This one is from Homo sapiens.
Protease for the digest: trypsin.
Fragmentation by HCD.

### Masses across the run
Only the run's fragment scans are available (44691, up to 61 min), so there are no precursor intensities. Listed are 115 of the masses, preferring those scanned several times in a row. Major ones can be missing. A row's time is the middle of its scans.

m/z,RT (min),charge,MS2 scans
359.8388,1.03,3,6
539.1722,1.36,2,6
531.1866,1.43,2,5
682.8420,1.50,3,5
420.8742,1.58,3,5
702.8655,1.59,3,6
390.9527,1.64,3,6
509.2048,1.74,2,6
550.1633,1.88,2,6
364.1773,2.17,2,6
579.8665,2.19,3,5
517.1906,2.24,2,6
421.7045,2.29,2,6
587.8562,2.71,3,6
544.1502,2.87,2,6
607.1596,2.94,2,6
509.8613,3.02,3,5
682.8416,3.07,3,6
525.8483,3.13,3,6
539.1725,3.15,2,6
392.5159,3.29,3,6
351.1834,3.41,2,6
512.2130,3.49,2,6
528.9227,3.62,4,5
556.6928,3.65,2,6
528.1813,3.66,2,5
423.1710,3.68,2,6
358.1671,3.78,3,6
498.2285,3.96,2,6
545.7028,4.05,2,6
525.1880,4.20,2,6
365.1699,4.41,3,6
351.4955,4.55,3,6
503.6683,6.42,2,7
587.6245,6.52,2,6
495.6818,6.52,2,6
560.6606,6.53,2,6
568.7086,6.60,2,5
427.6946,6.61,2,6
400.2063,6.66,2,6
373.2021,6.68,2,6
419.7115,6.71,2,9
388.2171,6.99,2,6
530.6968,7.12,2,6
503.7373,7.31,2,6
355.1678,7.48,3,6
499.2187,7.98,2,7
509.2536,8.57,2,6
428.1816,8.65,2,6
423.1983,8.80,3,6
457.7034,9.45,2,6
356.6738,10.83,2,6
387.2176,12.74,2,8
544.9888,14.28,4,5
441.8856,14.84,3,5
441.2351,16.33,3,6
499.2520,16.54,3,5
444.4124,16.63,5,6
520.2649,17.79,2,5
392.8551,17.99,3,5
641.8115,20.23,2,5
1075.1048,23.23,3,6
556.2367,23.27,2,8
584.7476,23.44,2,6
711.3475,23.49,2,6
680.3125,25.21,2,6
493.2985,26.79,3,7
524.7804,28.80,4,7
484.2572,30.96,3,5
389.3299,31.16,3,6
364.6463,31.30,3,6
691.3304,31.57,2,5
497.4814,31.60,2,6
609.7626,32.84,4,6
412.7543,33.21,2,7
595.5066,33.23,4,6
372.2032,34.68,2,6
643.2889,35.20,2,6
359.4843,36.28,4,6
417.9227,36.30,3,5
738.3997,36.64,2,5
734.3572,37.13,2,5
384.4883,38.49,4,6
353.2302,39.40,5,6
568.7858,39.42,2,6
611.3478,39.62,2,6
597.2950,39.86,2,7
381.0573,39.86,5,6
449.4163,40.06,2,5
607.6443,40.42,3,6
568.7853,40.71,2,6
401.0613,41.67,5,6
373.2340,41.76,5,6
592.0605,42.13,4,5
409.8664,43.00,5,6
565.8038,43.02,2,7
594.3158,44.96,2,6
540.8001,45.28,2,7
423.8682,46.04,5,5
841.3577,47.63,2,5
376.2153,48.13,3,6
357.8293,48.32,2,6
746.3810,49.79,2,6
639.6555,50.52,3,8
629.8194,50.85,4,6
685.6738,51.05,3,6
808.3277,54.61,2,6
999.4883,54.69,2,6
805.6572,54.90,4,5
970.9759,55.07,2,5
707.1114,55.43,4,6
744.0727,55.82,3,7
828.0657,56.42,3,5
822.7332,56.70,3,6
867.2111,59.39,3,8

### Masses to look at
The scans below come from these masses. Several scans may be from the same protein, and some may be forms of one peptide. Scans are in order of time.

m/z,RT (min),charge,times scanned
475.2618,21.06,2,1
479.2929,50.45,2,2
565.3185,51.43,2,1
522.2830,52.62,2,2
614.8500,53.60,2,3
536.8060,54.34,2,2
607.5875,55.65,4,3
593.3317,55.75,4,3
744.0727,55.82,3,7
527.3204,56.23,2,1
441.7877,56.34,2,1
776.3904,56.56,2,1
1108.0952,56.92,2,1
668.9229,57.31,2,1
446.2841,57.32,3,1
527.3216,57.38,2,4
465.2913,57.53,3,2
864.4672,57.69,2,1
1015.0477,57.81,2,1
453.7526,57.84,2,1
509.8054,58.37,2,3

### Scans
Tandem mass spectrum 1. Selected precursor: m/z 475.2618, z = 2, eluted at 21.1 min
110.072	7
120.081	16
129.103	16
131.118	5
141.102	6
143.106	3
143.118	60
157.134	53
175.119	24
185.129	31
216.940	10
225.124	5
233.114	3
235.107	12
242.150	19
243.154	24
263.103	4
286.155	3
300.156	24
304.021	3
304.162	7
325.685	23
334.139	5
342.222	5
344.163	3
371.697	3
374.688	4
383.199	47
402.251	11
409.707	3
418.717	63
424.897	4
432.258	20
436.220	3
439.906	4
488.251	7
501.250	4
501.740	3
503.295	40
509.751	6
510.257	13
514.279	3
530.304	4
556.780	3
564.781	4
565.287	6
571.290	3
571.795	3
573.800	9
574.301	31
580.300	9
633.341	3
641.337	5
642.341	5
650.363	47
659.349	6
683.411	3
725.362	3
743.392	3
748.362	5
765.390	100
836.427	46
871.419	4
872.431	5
Ion assignments:
* 120.081 = Imm-F
* 157.134 = a2
* 175.119 = y1
* 185.129 = b2
* 235.107 = DF-CO internal
* 263.103 = DF internal
* 300.156 = b3
* 304.162 = y2
* 325.685 = y5++
* 334.139 = ADF internal
* 374.688 = y6-NH3++
* 383.199 = y6++
* 418.717 = y7++
* 432.258 = y3
* 503.295 = y4
* 633.341 = y5-NH3
* 650.363 = y5
* 748.362 = y6-NH3
* 765.390 = y6
* 836.427 = y7
Candidates, best first:
1. LADFAKER, probability 99%
From: Adenylosuccinate lyase (ADSL, P30566)

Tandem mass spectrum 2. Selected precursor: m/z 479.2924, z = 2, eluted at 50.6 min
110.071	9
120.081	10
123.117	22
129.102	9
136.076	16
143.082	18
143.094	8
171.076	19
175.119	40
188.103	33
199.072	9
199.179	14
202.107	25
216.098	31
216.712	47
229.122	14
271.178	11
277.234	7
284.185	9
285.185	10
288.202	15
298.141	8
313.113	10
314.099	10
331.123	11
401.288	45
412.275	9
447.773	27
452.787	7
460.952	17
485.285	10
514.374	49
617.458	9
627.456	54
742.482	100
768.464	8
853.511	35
Ion assignments:
* 175.119 = y1
* 188.103 = a2
* 199.072 = b2-NH3
* 216.098 = b2
* 271.178 = y2-NH3
* 288.202 = y2
* 313.113 = b3-H2O
* 314.099 = b3-NH3
* 331.123 = b3
* 401.288 = y3
* 514.374 = y4
* 627.456 = y5
* 742.482 = y6
Candidates, best first:
1. NTDLIILR, probability 99%
From: Adenylosuccinate lyase (ADSL, P30566)

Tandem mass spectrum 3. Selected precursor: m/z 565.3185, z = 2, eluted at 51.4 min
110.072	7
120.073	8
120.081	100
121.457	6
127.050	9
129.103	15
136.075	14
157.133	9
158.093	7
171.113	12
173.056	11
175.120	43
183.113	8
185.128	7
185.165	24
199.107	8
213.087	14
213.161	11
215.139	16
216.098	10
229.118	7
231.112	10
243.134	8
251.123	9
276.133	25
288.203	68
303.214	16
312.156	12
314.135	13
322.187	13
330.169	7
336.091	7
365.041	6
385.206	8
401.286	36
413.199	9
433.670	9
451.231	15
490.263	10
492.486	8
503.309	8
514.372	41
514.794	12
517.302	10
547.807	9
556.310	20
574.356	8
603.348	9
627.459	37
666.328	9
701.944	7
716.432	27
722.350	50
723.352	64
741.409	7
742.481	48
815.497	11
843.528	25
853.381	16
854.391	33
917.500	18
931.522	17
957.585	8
Compared with scan 2, this peptide measures about 172.05 Da heavier. Recurring here: that scan's y1, y2, y3, y4, y5 and y6.
Ion assignments:
* 158.093 = y1-NH3
* 173.056 = b2
* 175.120 = y1
* 288.203 = y2
* 312.156 = TDL-H2O internal
* 330.169 = TDL internal
* 401.286 = y3
* 514.372 = y4
* 556.310 = precursor-H2O++
* 627.459 = y5
* 742.481 = y6
* 843.528 = y7
* 957.585 = y8
Candidates, best first:
1. GDNTDLIILR, probability 99%
From: Adenylosuccinate lyase (ADSL, P30566)

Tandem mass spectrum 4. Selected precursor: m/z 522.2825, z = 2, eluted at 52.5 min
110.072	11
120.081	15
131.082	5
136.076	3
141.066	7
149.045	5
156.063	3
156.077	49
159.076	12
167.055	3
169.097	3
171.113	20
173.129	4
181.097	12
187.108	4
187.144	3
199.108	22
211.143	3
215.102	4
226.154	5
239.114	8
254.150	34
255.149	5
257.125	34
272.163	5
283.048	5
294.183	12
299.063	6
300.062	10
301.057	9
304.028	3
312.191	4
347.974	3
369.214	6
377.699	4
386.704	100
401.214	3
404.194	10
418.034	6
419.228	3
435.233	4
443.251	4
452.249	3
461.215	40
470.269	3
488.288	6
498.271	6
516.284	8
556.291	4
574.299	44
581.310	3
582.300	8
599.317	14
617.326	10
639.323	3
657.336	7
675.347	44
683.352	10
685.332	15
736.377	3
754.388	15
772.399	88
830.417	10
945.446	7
Ion assignments:
* 110.072 = Imm-H
* 120.081 = Imm-F
* 131.082 = a2
* 141.066 = b2-H2O
* 156.077 = y1
* 159.076 = b2
* 171.113 = LG internal
* 181.097 = PT-H2O internal
* 199.108 = PT internal
* 211.143 = LP internal
* 239.114 = y2-H2O
* 254.150 = b3-H2O
* 257.125 = y2
* 272.163 = b3
* 294.183 = LPT-H2O internal
* 312.191 = LPT internal
* 369.214 = b4
* 377.699 = y7-H2O++
* 386.704 = y7++
* 404.194 = y3
* 419.228 = TLGF internal
* 452.249 = b5-H2O
* 461.215 = y4
* 516.284 = PTLGF internal
* 556.291 = y5-H2O
* 574.299 = y5
* 617.326 = PTLGFT internal
* 657.336 = y6-H2O
* 675.347 = y6
* 754.388 = y7-H2O
* 772.399 = y7
Candidates, best first:
1. ASLPTLGFTH, probability 99%
From: Adenylosuccinate lyase (ADSL, P30566)

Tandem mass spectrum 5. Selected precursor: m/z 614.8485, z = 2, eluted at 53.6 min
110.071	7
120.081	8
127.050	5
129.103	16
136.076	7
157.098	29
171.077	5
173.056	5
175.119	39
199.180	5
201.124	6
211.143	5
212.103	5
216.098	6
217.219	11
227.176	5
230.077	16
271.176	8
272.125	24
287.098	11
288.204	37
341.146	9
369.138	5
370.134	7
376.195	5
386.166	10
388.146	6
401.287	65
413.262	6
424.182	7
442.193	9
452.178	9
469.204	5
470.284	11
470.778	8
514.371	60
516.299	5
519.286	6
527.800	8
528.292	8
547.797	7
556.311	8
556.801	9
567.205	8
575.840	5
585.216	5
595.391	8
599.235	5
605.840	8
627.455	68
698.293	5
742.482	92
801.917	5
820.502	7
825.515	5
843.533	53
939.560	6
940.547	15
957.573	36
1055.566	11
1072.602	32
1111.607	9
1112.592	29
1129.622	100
Against scan 3, this peptide measures about 99.06 Da heavier. Recurring here: scan 3's y1, y2, y3, y4, y5, y6, y7 and y8. Moved by the same mass: that scan's b2 to 272.125 (b3 here).
Ion assignments:
* 129.103 = a2
* 157.098 = b2
* 173.056 = GD internal
* 175.119 = y1
* 199.180 = LI-CO internal
* 216.098 = NT internal
* 227.176 = LI internal
* 230.077 = DN internal
* 271.176 = y2-NH3
* 272.125 = b3
* 287.098 = GDN internal
* 288.204 = y2
* 369.138 = b4-NH3
* 386.166 = b4
* 388.146 = GDNT internal
* 401.287 = y3
* 413.262 = y7-H2O++
* 469.204 = b5-H2O
* 470.284 = y8-H2O++
* 470.778 = y8-NH3++
* 514.371 = y4
* 527.800 = y9-H2O++
* 528.292 = y9-NH3++
* 556.311 = y10-H2O++
* 556.801 = y10-NH3++
* 585.216 = b6-NH3
* 605.840 = precursor-H2O++
* 627.455 = y5
* 742.482 = y6
* 825.515 = y7-H2O
* 843.533 = y7
* 939.560 = y8-H2O
* 940.547 = y8-NH3
* 957.573 = y8
* 1055.566 = y9-NH3
* 1072.602 = y9
* 1111.607 = y10-H2O
* 1112.592 = y10-NH3
* 1129.622 = y10
Candidates, best first:
1. VGDNTDLIILR, probability 99%
From: Adenylosuccinate lyase (ADSL, P30566)

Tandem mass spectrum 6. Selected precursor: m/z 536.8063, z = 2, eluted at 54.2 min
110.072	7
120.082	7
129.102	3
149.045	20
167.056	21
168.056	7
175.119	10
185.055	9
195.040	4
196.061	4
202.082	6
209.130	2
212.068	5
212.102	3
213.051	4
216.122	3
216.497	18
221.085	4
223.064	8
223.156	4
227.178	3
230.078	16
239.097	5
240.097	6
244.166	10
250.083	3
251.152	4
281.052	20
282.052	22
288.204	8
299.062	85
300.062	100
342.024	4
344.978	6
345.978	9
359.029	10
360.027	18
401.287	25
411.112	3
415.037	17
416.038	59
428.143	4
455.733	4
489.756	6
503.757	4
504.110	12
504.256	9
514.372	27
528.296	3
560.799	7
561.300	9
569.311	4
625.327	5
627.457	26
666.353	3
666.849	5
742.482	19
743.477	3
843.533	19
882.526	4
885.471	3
Against scan 3, this peptide measures about 57.02 Da lighter. Recurring here: scan 3's y1, y2, y3, y4, y5, y6 and y7.
Ion assignments:
* 175.119 = y1
* 202.082 = a2
* 212.068 = b2-H2O
* 213.051 = b2-NH3
* 230.078 = b2
* 288.204 = y2
* 401.287 = y3
* 428.143 = b4-H2O
* 514.372 = y4
* 528.296 = precursor-NH3++
* 627.457 = y5
* 742.482 = y6
* 843.533 = y7
Candidates, best first:
1. DNTDLIILR, probability 99%
From: Adenylosuccinate lyase (ADSL, P30566)

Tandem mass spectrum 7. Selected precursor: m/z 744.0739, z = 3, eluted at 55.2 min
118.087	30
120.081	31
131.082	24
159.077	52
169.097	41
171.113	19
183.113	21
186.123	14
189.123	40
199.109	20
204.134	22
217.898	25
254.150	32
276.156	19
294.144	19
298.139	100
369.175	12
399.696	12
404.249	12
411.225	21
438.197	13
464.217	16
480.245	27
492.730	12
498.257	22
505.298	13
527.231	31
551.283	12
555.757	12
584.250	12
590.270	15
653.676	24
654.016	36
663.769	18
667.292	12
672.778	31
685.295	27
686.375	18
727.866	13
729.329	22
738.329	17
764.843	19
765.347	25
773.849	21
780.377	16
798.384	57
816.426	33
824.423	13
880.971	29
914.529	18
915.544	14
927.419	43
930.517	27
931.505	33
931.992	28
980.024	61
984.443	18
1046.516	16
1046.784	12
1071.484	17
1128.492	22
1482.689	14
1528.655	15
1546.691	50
Ion assignments:
* 120.081 = Imm-F
* 131.082 = a2
* 159.077 = b2
* 186.123 = y2-H2O
* 204.134 = y2
* 254.150 = b3-H2O
* 404.249 = y4
* 505.298 = y5
* 824.423 = y15++
* 880.971 = y16++
* 914.529 = y9
* 931.505 = y17++
* 980.024 = y18++
Candidates, best first:
1. ASLPTLGFTH(ox)FQPAQLTTVGK, probability 30%
2. ASLPTLGFTHFQP(ox)AQLTTVGK, probability 5%
3. other, probability 65%
Too few site-determining ions to place the modification firmly.
From: Adenylosuccinate lyase (ADSL, P30566), if the peptide is right

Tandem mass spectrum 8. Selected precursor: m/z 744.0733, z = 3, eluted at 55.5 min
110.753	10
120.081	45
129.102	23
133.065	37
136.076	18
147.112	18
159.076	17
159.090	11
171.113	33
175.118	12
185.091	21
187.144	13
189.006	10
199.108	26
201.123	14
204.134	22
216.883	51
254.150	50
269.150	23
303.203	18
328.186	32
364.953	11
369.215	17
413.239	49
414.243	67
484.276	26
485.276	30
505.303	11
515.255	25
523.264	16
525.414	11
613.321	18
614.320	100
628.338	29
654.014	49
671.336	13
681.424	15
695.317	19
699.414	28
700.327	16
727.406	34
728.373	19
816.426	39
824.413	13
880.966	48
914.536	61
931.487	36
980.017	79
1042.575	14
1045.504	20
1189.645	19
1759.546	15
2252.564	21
Compared with scan 4, this peptide measures about 1186.65 Da heavier. The peaks in common include that scan's b2 and b4. Shifted by that mass, divided by the ion's charge: that scan's y7++ to 980.017 (y18++ here).
Ion assignments:
* 120.081 = Imm-F
* 129.102 = y1-H2O
* 147.112 = y1
* 159.076 = b2
* 204.134 = y2
* 254.150 = b3-H2O
* 303.203 = y3
* 369.215 = b4
* 505.303 = y5
* 824.413 = y15++
* 880.966 = y16++
* 914.536 = y9
* 931.487 = y17++
* 980.017 = y18++
* 1042.575 = y10
* 1189.645 = y11
Candidates, best first:
1. ASLPTLGFTH(ox)FQPAQLTTVGK, probability 60%
2. other, probability 40%
From: Adenylosuccinate lyase (ADSL, P30566), if the peptide is right

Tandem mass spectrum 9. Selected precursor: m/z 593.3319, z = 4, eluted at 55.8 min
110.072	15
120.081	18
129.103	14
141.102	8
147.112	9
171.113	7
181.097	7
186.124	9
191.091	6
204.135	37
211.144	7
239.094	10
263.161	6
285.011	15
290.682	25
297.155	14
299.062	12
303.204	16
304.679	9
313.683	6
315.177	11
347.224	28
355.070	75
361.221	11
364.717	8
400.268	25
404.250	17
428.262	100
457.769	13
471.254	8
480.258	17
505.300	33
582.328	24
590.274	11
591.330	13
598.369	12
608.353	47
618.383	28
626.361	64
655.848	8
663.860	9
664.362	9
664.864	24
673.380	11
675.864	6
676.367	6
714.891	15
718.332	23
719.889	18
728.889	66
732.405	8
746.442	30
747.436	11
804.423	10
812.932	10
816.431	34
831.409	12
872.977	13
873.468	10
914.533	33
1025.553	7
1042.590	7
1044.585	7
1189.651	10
Ion assignments:
* 110.072 = Imm-H
* 120.081 = Imm-F
* 129.103 = y1-H2O
* 147.112 = y1
* 171.113 = LG internal
* 186.124 = y2-H2O
* 204.135 = y2
* 211.144 = LP internal
* 263.161 = b5++
* 297.155 = QPA internal
* 303.204 = y3
* 304.679 = b6-H2O++
* 313.683 = b6++
* 315.177 = b3
* 361.221 = b7-H2O++
* 364.717 = y7-H2O++
* 400.268 = a4
* 404.250 = y4
* 428.262 = b4
* 457.769 = y9++
* 505.300 = y5
* 582.328 = y16+++
* 591.330 = b11++
* 598.369 = a6
* 608.353 = b6-H2O
* 618.383 = y6
* 626.361 = b6
* 655.848 = b12-H2O++
* 663.860 = y12++
* 664.362 = y12++ isotope
* 664.864 = b12++
* 719.889 = b13-H2O++
* 728.889 = b13++
* 746.442 = y7
* 804.423 = b15-NH3++
* 812.932 = b15++
* 816.431 = y15++
* 872.977 = y16++
* 914.533 = y9
* 1025.553 = y10-NH3
* 1042.590 = y10
* 1044.585 = b10
* 1189.651 = y11
Candidates, best first:
1. RASLPTLGFTHFQPAQLTTVGK, probability 99%
From: Adenylosuccinate lyase (ADSL, P30566)

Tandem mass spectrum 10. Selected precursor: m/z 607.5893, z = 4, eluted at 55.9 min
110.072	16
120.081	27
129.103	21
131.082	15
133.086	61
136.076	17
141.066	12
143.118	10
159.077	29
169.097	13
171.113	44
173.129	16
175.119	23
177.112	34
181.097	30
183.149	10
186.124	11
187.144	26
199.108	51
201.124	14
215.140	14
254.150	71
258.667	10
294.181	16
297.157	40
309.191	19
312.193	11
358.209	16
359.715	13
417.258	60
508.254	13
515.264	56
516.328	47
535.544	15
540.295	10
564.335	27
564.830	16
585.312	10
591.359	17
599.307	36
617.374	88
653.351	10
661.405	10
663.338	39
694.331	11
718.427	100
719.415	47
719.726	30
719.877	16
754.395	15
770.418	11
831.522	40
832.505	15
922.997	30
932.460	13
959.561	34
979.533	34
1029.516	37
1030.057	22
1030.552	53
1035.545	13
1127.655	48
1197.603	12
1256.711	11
Ion assignments:
* 110.072 = Imm-H
* 120.081 = Imm-F
* 131.082 = a2
* 141.066 = b2-H2O
* 143.118 = LG-CO internal
* 159.077 = b2
* 169.097 = PA internal
* 171.113 = LG internal
* 173.129 = SL-CO internal
* 175.119 = y1
* 181.097 = PT-H2O internal
* 187.144 = TL-CO internal
* 199.108 = PT internal
* 201.124 = SL internal
* 215.140 = TL internal
* 254.150 = b3-H2O
* 258.667 = y4++
* 294.181 = LPT-H2O internal
* 297.157 = QPA internal
* 309.191 = y5++
* 312.193 = LPT internal
* 359.715 = y6++
* 417.258 = y3
* 516.328 = y4
* 564.335 = y10++
* 617.374 = y5
* 653.351 = y17+++
* 718.427 = y6
* 770.418 = y13++
* 922.997 = y16++
* 959.561 = y8
* 979.533 = y17++
* 1030.057 = y18++
* 1030.552 = y18++ isotope
* 1127.655 = y10
Candidates, best first:
1. ASLPTLGFTHFQPAQLTTVGK(cam)R, probability 75%
2. other, probability 25%
From: Adenylosuccinate lyase (ADSL, P30566), if the peptide is right

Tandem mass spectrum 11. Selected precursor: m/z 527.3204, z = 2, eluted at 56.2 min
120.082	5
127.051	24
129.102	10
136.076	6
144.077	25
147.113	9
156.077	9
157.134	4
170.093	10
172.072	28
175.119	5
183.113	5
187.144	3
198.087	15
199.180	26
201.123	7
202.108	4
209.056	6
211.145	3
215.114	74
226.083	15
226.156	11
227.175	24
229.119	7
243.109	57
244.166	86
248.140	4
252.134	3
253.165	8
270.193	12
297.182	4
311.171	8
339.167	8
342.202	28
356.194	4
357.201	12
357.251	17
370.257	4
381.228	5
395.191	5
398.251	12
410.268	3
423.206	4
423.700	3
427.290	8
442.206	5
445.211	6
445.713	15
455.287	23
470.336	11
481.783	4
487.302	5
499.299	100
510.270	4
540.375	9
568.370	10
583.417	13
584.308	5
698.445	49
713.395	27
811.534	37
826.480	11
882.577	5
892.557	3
Ion assignments:
* 129.102 = y1-H2O
* 144.077 = a1
* 147.113 = y1
* 172.072 = b1
* 199.180 = LL-CO internal
* 201.123 = LD-CO internal
* 211.145 = LP internal
* 215.114 = a2
* 226.083 = b2-NH3
* 226.156 = y2-H2O
* 227.175 = LL internal
* 229.119 = LD internal
* 243.109 = b2
* 244.166 = y2
* 339.167 = b3-NH3
* 342.202 = LDL internal
* 356.194 = b3
* 357.251 = y3
* 455.287 = LDLL internal
* 470.336 = y4
* 583.417 = y5
* 584.308 = b5
* 698.445 = y6
* 811.534 = y7
* 882.577 = y8
Candidates, best first:
1. (cam)-NALDLLLPK, probability 80%
2. other, probability 20%
From: Adenylosuccinate lyase (ADSL, P30566), if the peptide is right

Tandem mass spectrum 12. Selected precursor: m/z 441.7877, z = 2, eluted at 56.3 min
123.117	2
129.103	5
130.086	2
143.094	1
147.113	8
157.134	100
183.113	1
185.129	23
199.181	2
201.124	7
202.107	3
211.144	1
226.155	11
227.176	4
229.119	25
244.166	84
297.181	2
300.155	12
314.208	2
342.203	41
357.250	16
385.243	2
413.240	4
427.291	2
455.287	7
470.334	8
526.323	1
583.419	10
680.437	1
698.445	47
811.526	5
Ion assignments:
* 129.103 = y1-H2O
* 130.086 = y1-NH3
* 147.113 = y1
* 157.134 = a2
* 185.129 = b2
* 199.181 = LL-CO internal
* 201.124 = LD-CO internal
* 211.144 = LP internal
* 226.155 = y2-H2O
* 227.176 = LL internal
* 229.119 = LD internal
* 244.166 = y2
* 300.155 = b3
* 342.203 = LDL internal
* 357.250 = y3
* 385.243 = a4
* 413.240 = b4
* 455.287 = LDLL internal
* 470.334 = y4
* 526.323 = b5
* 583.419 = y5
* 680.437 = y6-H2O
* 698.445 = y6
* 811.526 = y7
Candidates, best first:
1. ALDLLLPK, probability 99%
From: Adenylosuccinate lyase (ADSL, P30566)

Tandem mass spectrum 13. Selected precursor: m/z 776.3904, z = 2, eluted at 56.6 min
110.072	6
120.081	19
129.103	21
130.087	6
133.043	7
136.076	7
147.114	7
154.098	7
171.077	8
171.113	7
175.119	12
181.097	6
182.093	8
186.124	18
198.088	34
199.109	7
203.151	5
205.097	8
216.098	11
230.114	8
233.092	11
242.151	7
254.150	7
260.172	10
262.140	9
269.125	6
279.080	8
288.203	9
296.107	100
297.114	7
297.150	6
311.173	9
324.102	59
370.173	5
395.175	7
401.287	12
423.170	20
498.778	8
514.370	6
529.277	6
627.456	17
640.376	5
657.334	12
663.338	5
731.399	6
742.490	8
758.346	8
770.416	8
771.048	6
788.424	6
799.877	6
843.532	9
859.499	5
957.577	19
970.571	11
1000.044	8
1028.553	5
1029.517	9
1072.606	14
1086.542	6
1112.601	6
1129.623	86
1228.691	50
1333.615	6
Relative to scan 5, the neutral mass is about 323.08 Da heavier. Shared peaks include scan 5's y3, y4, y5, y6, y7, y8, y9 and y10.
Ion assignments:
* 133.043 = a1
* 136.076 = Imm-Y
* 175.119 = y1
* 198.088 = NT-H2O internal
* 216.098 = NT internal
* 288.203 = y2
* 296.107 = a2
* 324.102 = b2
* 395.175 = a3
* 401.287 = y3
* 423.170 = b3
* 514.370 = y4
* 627.456 = y5
* 742.490 = y6
* 843.532 = y7
* 957.577 = y8
* 1072.606 = y9
* 1112.601 = y10-NH3
* 1129.623 = y10
* 1228.691 = y11
Candidates, best first:
1. C(cam)YVGDNTDLIILR, probability 90%
From: Adenylosuccinate lyase (ADSL, P30566)

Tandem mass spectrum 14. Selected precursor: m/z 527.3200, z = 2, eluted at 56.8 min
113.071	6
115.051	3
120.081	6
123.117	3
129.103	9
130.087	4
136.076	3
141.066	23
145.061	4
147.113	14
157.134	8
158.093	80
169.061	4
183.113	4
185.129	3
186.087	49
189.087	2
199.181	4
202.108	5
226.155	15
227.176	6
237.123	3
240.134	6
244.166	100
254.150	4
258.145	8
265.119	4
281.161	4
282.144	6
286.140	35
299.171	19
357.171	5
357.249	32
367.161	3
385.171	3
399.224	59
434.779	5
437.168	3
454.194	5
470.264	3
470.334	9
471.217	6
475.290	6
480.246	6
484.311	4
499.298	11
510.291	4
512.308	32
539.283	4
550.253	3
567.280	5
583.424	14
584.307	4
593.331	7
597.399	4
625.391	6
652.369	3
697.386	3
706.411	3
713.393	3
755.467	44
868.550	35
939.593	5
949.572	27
Relative to scan 12, the neutral mass is about 171.06 Da heavier. Recurring here: scan 12's y1, y2, y3, y4 and y5. Shifted by that mass: that scan's b3 to 471.217 (b4 here), b4 to 584.307 (b5 here), b5 to 697.386 (b6 here).
Ion assignments:
* 129.103 = y1-H2O
* 130.087 = y1-NH3
* 147.113 = y1
* 157.134 = AL-CO internal
* 158.093 = a2
* 169.061 = b2-NH3
* 185.129 = AL internal
* 186.087 = b2
* 199.181 = LL-CO internal
* 226.155 = y2-H2O
* 227.176 = LL internal
* 244.166 = y2
* 258.145 = LD(cam)-CO internal
* 281.161 = b3-H2O
* 282.144 = b3-NH3
* 286.140 = LD(cam) internal
* 299.171 = b3
* 357.249 = y3
* 399.224 = LD(cam)L internal
* 434.779 = y7++
* 454.194 = b4-NH3
* 470.264 = ALD(cam)L internal
* 470.334 = y4
* 471.217 = b4
* 512.308 = LD(cam)LL internal
* 567.280 = b5-NH3
* 583.424 = y5
* 584.307 = b5
* 697.386 = b6
* 755.467 = y6
* 868.550 = y7
* 939.593 = y8
Candidates, best first:
1. NALD(cam)LLLPK, probability 90%
From: Adenylosuccinate lyase (ADSL, P30566)

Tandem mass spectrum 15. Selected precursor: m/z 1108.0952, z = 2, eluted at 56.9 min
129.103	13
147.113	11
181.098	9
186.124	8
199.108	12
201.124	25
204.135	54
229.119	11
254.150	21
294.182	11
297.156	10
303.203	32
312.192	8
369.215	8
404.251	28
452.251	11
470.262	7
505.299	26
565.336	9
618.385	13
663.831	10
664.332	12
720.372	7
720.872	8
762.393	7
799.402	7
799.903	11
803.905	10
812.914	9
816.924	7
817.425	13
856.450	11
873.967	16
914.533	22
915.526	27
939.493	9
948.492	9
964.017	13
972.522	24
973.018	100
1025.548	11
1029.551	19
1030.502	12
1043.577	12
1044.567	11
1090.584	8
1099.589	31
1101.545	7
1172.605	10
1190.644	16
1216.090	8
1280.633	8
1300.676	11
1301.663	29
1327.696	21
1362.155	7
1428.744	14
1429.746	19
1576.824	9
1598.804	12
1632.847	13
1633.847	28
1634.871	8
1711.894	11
Relative to scan 9, this peptide measures about 155.12 Da lighter. The peaks in common include scan 9's y1, y2, y3, y4, y5, y6 and y9.
Ion assignments:
* 129.103 = y1-H2O
* 147.113 = y1
* 181.098 = PT-H2O internal
* 186.124 = y2-H2O
* 199.108 = PT internal
* 201.124 = SL internal
* 204.135 = y2
* 254.150 = b3-H2O
* 294.182 = LPT-H2O internal
* 297.156 = PAQ internal
* 303.203 = y3
* 312.192 = LPT internal
* 369.215 = b4
* 404.251 = y4
* 452.251 = b5-H2O
* 470.262 = b5
* 505.299 = y5
* 565.336 = b6-H2O
* 618.385 = y6
* 799.402 = b15++
* 799.903 = b15++ isotope
* 816.924 = y15++
* 914.533 = y9
* 948.492 = b18-NH3++
* 964.017 = y18-NH3++
* 972.522 = y18++
* 1025.548 = b10
* 1043.577 = y10
* 1099.589 = precursor-NH3++
* 1172.605 = b11
* 1190.644 = y11
* 1301.663 = b12
* 1327.696 = y12
* 1428.744 = y13
* 1429.746 = y13 isotope
* 1632.847 = y15
Candidates, best first:
1. ASLPTLGFTHFQ(deam)PAQLTTVGK, probability 75%
2. ASLPTLGFTHFQPAQ(deam)LTTVGK, probability 20%
Too few site-determining ions to place the modification firmly.
From: Adenylosuccinate lyase (ADSL, P30566)

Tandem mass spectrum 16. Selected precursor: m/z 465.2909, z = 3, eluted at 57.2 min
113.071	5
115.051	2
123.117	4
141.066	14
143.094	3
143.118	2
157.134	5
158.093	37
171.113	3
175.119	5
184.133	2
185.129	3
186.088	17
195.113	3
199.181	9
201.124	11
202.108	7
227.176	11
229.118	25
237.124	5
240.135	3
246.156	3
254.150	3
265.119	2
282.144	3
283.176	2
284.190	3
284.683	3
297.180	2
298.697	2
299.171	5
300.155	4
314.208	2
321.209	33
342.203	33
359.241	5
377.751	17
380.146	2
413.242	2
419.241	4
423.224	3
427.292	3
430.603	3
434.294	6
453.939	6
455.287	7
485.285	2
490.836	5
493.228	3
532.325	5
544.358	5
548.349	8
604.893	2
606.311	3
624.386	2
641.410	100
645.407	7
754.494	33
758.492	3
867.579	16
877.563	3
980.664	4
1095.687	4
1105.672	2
Against scan 14, this peptide measures about 340.23 Da heavier. Recurring here: scan 14's b2 and b3. Shifted by that mass, divided by the ion's charge: that scan's y6 to 1095.687 (y9 here), y7++ to 604.893 (y10++ here).
Ion assignments:
* 157.134 = AL-CO internal
* 158.093 = a2
* 175.119 = y1
* 185.129 = AL internal
* 186.088 = b2
* 199.181 = LL-CO internal
* 201.124 = LD-CO internal
* 227.176 = LL internal
* 229.118 = LD internal
* 246.156 = y2
* 282.144 = b3-NH3
* 283.176 = PK(cam) internal
* 299.171 = b3
* 300.155 = ALD internal
* 321.209 = y5++
* 342.203 = LDL internal
* 359.241 = y3
* 377.751 = y6++
* 413.242 = ALDL internal
* 434.294 = y7++
* 455.287 = LDLL internal
* 490.836 = y8++
* 544.358 = y4
* 548.349 = y9++
* 604.893 = y10++
* 624.386 = y5-NH3
* 641.410 = y5
* 754.494 = y6
* 867.579 = y7
* 980.664 = y8
* 1095.687 = y9
Candidates, best first:
1. NALDLLLPK(cam)LAR, probability 90%
From: Adenylosuccinate lyase (ADSL, P30566)

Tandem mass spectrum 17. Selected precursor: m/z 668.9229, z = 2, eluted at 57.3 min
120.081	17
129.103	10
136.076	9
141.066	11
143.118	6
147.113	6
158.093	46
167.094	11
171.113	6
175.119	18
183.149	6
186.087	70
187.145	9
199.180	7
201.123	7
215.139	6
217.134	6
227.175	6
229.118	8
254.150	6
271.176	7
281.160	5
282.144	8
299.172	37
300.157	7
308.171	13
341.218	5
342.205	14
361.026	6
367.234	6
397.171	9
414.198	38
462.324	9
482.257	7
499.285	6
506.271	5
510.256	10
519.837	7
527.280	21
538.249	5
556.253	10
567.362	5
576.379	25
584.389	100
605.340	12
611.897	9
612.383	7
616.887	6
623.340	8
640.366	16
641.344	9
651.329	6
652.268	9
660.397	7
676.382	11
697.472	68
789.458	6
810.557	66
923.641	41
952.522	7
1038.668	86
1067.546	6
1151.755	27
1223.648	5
Relative to scan 16, this peptide measures about 57.02 Da lighter. Recurring here: scan 16's b2, b3 and y1. Moved by the same mass, divided by the ion's charge: scan 16's y5 to 584.389, y6 to 697.472, y7 to 810.557, y8 to 923.641, y8++ to 462.324.
Ion assignments:
* 158.093 = a2
* 175.119 = y1
* 186.087 = b2
* 199.180 = LL-CO internal
* 201.123 = LD-CO internal
* 227.175 = LL internal
* 229.118 = LD internal
* 271.176 = a3
* 281.160 = b3-H2O
* 282.144 = b3-NH3
* 299.172 = b3
* 300.157 = ALD internal
* 342.205 = LDL internal
* 397.171 = b4-NH3
* 414.198 = b4
* 462.324 = y8++
* 499.285 = a5
* 510.256 = b5-NH3
* 519.837 = y9++
* 527.280 = b5
* 567.362 = y5-NH3
* 576.379 = y10++
* 584.389 = y5
* 611.897 = y11++
* 623.340 = b6-NH3
* 640.366 = b6
* 697.472 = y6
* 810.557 = y7
* 923.641 = y8
* 1038.668 = y9
* 1151.755 = y10
Candidates, best first:
1. NALDLLLPKLAR, probability 99%
From: Adenylosuccinate lyase (ADSL, P30566)

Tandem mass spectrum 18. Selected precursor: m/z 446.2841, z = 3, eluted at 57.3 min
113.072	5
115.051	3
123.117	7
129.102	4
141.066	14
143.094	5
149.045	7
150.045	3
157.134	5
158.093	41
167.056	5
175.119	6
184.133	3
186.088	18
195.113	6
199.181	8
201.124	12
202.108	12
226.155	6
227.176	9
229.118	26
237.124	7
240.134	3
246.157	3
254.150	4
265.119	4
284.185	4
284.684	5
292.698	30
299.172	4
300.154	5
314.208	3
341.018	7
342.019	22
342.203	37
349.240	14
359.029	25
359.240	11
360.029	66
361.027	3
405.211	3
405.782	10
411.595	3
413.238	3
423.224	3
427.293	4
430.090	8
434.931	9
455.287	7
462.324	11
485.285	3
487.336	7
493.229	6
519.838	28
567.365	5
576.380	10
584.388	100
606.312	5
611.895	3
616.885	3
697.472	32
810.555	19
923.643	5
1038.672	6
The same neutral mass as scan 17, at another charge and at about the same time. Recurring here: scan 17's y6, y7, y8, y8++, y9, y9++, y10++ and y11++.
Ion assignments:
* 158.093 = a2
* 175.119 = y1
* 186.088 = b2
* 199.181 = LL-CO internal
* 201.124 = LD-CO internal
* 226.155 = PK internal
* 227.176 = LL internal
* 229.118 = LD internal
* 246.157 = y2
* 284.185 = y5-NH3++
* 292.698 = y5++
* 299.172 = b3
* 300.154 = ALD internal
* 342.203 = LDL internal
* 349.240 = y6++
* 359.240 = y3
* 405.782 = y7++
* 413.238 = ALDL internal
* 455.287 = LDLL internal
* 462.324 = y8++
* 487.336 = y4
* 519.838 = y9++
* 567.365 = y5-NH3
* 576.380 = y10++
* 584.388 = y5
* 611.895 = y11++
* 697.472 = y6
* 810.555 = y7
* 923.643 = y8
* 1038.672 = y9
Candidates, best first:
1. NALDLLLPKLAR, probability 99%
From: Adenylosuccinate lyase (ADSL, P30566)

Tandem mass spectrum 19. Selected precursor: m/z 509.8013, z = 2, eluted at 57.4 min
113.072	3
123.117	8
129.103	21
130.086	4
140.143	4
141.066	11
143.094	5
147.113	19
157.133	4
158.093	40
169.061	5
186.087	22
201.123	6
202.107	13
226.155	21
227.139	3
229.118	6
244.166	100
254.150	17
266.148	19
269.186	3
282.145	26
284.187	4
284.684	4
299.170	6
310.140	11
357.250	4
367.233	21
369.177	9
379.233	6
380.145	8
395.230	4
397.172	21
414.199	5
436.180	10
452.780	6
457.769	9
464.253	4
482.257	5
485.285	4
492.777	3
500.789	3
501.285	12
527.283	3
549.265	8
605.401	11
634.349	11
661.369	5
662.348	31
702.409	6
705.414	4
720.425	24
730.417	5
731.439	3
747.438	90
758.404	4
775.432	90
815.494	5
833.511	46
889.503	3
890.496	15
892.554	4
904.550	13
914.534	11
Against scan 14, the neutral mass is about 35.04 Da lighter. The peaks in common include scan 14's b2, b3, y1, y2 and y3. Moved by the same mass: that scan's b4 to 436.180, b5 to 549.265, b6 to 662.348, y6 to 720.425, y7 to 833.511.
Ion assignments:
* 129.103 = y1-H2O
* 130.086 = y1-NH3
* 147.113 = y1
* 158.093 = a2
* 169.061 = b2-NH3
* 186.087 = b2
* 226.155 = y2-H2O
* 227.139 = y2-NH3
* 244.166 = y2
* 282.145 = b3-NH3
* 299.170 = b3
* 357.250 = y3
* 436.180 = b4
* 452.780 = y8++
* 500.789 = precursor-H2O++
* 501.285 = precursor-NH3++
* 549.265 = b5
* 662.348 = b6
* 720.425 = y6
* 747.438 = a7
* 758.404 = b7-NH3
* 775.432 = b7
* 815.494 = y7-H2O
* 833.511 = y7
* 904.550 = y8
Candidates, best first:
1. NALDLLLPK, carrying a sodium ion in place of a proton (+21.982 Da) at an undetermined site, probability 90%
From: Adenylosuccinate lyase (ADSL, P30566)

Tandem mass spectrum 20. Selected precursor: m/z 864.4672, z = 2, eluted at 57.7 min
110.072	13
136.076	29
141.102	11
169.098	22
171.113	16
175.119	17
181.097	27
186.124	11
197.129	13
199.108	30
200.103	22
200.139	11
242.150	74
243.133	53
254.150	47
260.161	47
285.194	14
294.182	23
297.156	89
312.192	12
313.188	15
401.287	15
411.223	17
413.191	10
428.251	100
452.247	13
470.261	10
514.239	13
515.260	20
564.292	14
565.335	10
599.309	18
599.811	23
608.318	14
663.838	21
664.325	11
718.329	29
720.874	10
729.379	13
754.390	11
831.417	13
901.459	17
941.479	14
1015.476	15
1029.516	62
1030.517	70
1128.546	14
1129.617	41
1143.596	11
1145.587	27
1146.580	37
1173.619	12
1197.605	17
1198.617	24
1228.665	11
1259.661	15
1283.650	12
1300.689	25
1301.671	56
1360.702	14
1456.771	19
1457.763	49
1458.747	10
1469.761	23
Against scan 4, the neutral mass is about 684.37 Da heavier. Shifted by that mass: scan 4's y2 to 941.479 (y8 here), y4 to 1145.587 (y10 here), y7 to 1456.771 (y13 here).
Ion assignments:
* 110.072 = Imm-H
* 242.150 = y2-H2O
* 243.133 = y2-NH3
* 254.150 = b3-H2O
* 260.161 = y2
* 294.182 = LPT-H2O internal
* 297.156 = QPA internal
* 312.192 = LPT internal
* 313.188 = y3-H2O
* 411.223 = y4-NH3
* 413.191 = HFQ internal
* 428.251 = y4
* 452.247 = b5-H2O
* 470.261 = b5
* 514.239 = THFQ internal
* 564.292 = y10-H2O++
* 565.335 = b6-H2O
* 941.479 = y8
* 1128.546 = y10-NH3
* 1145.587 = y10
* 1283.650 = b12-NH3
* 1300.689 = b12
* 1456.771 = y13
Candidates, best first:
1. ASLPTLGFTHFQPAQL, probability 90%
From: Adenylosuccinate lyase (ADSL, P30566)

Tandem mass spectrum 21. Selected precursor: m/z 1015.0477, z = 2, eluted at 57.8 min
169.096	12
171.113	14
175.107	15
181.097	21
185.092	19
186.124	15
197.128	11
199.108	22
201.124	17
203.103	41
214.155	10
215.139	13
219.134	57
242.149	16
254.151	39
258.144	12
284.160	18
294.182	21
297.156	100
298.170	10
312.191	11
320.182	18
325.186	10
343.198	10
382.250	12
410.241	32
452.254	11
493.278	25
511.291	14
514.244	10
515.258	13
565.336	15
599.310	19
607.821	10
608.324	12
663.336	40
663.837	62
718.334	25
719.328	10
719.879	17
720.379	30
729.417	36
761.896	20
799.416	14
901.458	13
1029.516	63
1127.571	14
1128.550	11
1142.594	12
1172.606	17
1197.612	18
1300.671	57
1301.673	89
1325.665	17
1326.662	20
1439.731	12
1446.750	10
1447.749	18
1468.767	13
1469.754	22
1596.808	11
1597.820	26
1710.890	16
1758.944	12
Compared with scan 20, the neutral mass is about 301.16 Da heavier. Recurring here: that scan's b12. Moved by the same mass: that scan's y4 to 729.417 (y7 here), y10 to 1446.750 (y13 here).
Ion assignments:
* 201.124 = y2-H2O
* 219.134 = y2
* 254.151 = b3-H2O
* 294.182 = LPT-H2O internal
* 297.156 = QPA internal
* 312.191 = LPT internal
* 320.182 = y3
* 325.186 = QLT-H2O internal
* 343.198 = QLT internal
* 410.241 = PAQL internal
* 452.254 = b5-H2O
* 511.291 = PAQLT internal
* 514.244 = THFQ internal
* 565.336 = b6-H2O
* 729.417 = y7
* 1172.606 = b11
* 1300.671 = b12
* 1301.673 = b12 isotope
* 1446.750 = y13
* 1468.767 = b14
* 1596.808 = b15
Candidates, best first:
1. ASLPTLGFTHFQPAQLTTV, probability 90%
From: Adenylosuccinate lyase (ADSL, P30566)

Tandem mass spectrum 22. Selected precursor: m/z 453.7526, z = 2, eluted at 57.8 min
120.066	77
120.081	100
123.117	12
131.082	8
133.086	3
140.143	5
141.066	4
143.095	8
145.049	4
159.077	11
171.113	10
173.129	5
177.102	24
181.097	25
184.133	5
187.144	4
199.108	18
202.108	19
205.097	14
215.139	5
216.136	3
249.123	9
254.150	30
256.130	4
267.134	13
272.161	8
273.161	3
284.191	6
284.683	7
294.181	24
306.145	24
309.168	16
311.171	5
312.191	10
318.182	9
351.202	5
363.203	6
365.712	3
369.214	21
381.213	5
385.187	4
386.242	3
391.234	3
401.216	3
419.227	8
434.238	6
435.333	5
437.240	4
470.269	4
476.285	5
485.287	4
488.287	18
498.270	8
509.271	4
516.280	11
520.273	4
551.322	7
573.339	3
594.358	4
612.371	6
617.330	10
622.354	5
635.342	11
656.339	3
Relative to scan 4, this peptide measures about 137.06 Da lighter. The peaks in common include that scan's b2, b3 and b4. Moved by the same mass: scan 4's y2 to 120.066 (y1 here), y3 to 267.134 (y2 here), y5 to 437.240 (y4 here), y7 to 635.342 (y6 here).
Ion assignments:
* 120.066 = y1
* 120.081 = Imm-F
* 131.082 = a2
* 141.066 = b2-H2O
* 159.077 = b2
* 171.113 = LG internal
* 177.102 = GF-CO internal
* 181.097 = PT-H2O internal
* 187.144 = TL-CO internal
* 199.108 = PT internal
* 205.097 = GF internal
* 215.139 = TL internal
* 249.123 = y2-H2O
* 254.150 = b3-H2O
* 267.134 = y2
* 272.161 = b3
* 294.181 = LPT-H2O internal
* 306.145 = y3-H2O
* 312.191 = LPT internal
* 318.182 = LGF internal
* 351.202 = b4-H2O
* 369.214 = b4
* 419.227 = y4-H2O
* 437.240 = y4
* 516.280 = PTLGF internal
* 520.273 = y5-H2O
* 617.330 = y6-H2O
* 622.354 = b7-H2O
* 635.342 = y6
Candidates, best first:
1. ASLPTLGFT, probability 99%
From: Adenylosuccinate lyase (ADSL, P30566)

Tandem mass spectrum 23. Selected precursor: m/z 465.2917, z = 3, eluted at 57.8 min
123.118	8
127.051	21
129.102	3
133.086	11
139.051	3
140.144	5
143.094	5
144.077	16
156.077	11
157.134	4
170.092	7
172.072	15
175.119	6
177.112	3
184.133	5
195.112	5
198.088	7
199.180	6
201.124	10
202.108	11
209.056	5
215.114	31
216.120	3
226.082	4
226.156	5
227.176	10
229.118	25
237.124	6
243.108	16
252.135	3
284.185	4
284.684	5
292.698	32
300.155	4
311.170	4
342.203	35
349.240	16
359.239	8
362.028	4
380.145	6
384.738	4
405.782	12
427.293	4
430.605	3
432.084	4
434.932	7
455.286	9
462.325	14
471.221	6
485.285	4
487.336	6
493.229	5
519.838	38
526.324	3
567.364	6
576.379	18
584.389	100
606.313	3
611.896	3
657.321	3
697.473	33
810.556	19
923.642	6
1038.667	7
Against scan 17, the neutral mass is about 57.02 Da heavier. Recurring here: scan 17's y6, y7, y8, y8++, y9, y9++, y10++ and y11++. Shifted by that mass: that scan's b2 to 243.108, b4 to 471.221.
Ion assignments:
* 144.077 = a1
* 172.072 = b1
* 175.119 = y1
* 199.180 = LL-CO internal
* 201.124 = LD-CO internal
* 215.114 = a2
* 216.120 = a2 isotope
* 226.082 = b2-NH3
* 226.156 = PK internal
* 227.176 = LL internal
* 229.118 = LD internal
* 243.108 = b2
* 284.185 = y5-NH3++
* 292.698 = y5++
* 300.155 = ALD internal
* 342.203 = LDL internal
* 349.240 = y6++
* 359.239 = y3
* 405.782 = y7++
* 455.286 = LDLL internal
* 462.325 = y8++
* 471.221 = b4
* 487.336 = y4
* 519.838 = y9++
* 567.364 = y5-NH3
* 576.379 = y10++
* 584.389 = y5
* 611.896 = y11++
* 697.473 = y6
* 810.556 = y7
* 923.642 = y8
* 1038.667 = y9
Candidates, best first:
1. (cam)-NALDLLLPKLAR, probability 85%
2. other, probability 15%
From: Adenylosuccinate lyase (ADSL, P30566)

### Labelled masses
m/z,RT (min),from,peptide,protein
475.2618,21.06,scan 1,LADFAKER,ADSL
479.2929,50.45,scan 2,NTDLIILR,ADSL
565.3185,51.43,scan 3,GDNTDLIILR,ADSL
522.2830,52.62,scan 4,ASLPTLGFTH,ADSL
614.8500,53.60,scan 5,VGDNTDLIILR,ADSL
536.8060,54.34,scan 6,DNTDLIILR,ADSL
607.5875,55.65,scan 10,ASLPTLGFTHFQPAQLTTVGK(cam)R (uncertain),"ADSL, if the peptide is right"
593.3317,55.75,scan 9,RASLPTLGFTHFQPAQLTTVGK,ADSL
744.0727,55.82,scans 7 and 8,ASLPTLGFTH(ox)FQPAQLTTVGK (uncertain),"ADSL, if the peptide is right"
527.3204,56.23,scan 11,(cam)-NALDLLLPK (uncertain),"ADSL, if the peptide is right"
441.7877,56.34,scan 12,ALDLLLPK,ADSL
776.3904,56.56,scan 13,C(cam)YVGDNTDLIILR,ADSL
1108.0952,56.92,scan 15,ASLPTLGFTHFQ(deam)PAQLTTVGK (site uncertain),ADSL
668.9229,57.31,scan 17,NALDLLLPKLAR,ADSL
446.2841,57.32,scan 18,NALDLLLPKLAR,ADSL
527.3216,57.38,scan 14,NALD(cam)LLLPK,ADSL
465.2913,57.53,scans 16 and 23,NALDLLLPK(cam)LAR,ADSL
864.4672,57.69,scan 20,ASLPTLGFTHFQPAQL,ADSL
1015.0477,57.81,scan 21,ASLPTLGFTHFQPAQLTTV,ADSL
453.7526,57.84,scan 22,ASLPTLGFT,ADSL
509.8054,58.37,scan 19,NALDLLLPK with a sodium ion in place of a proton (+21.982 Da) (unlocalised),ADSL

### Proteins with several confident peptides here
- Scans 1, 2, 3, 4, 5, 6, 9, 12, 13, 14, 15, 16, 17, 18, 19, 20, 21, 22 and 23: 15 peptides of Adenylosuccinate lyase (ADSL, P30566). These scans cover residues 113-137 and 142-170 of its 484 residues. Scans 7, 8, 10 and 11 may belong here too.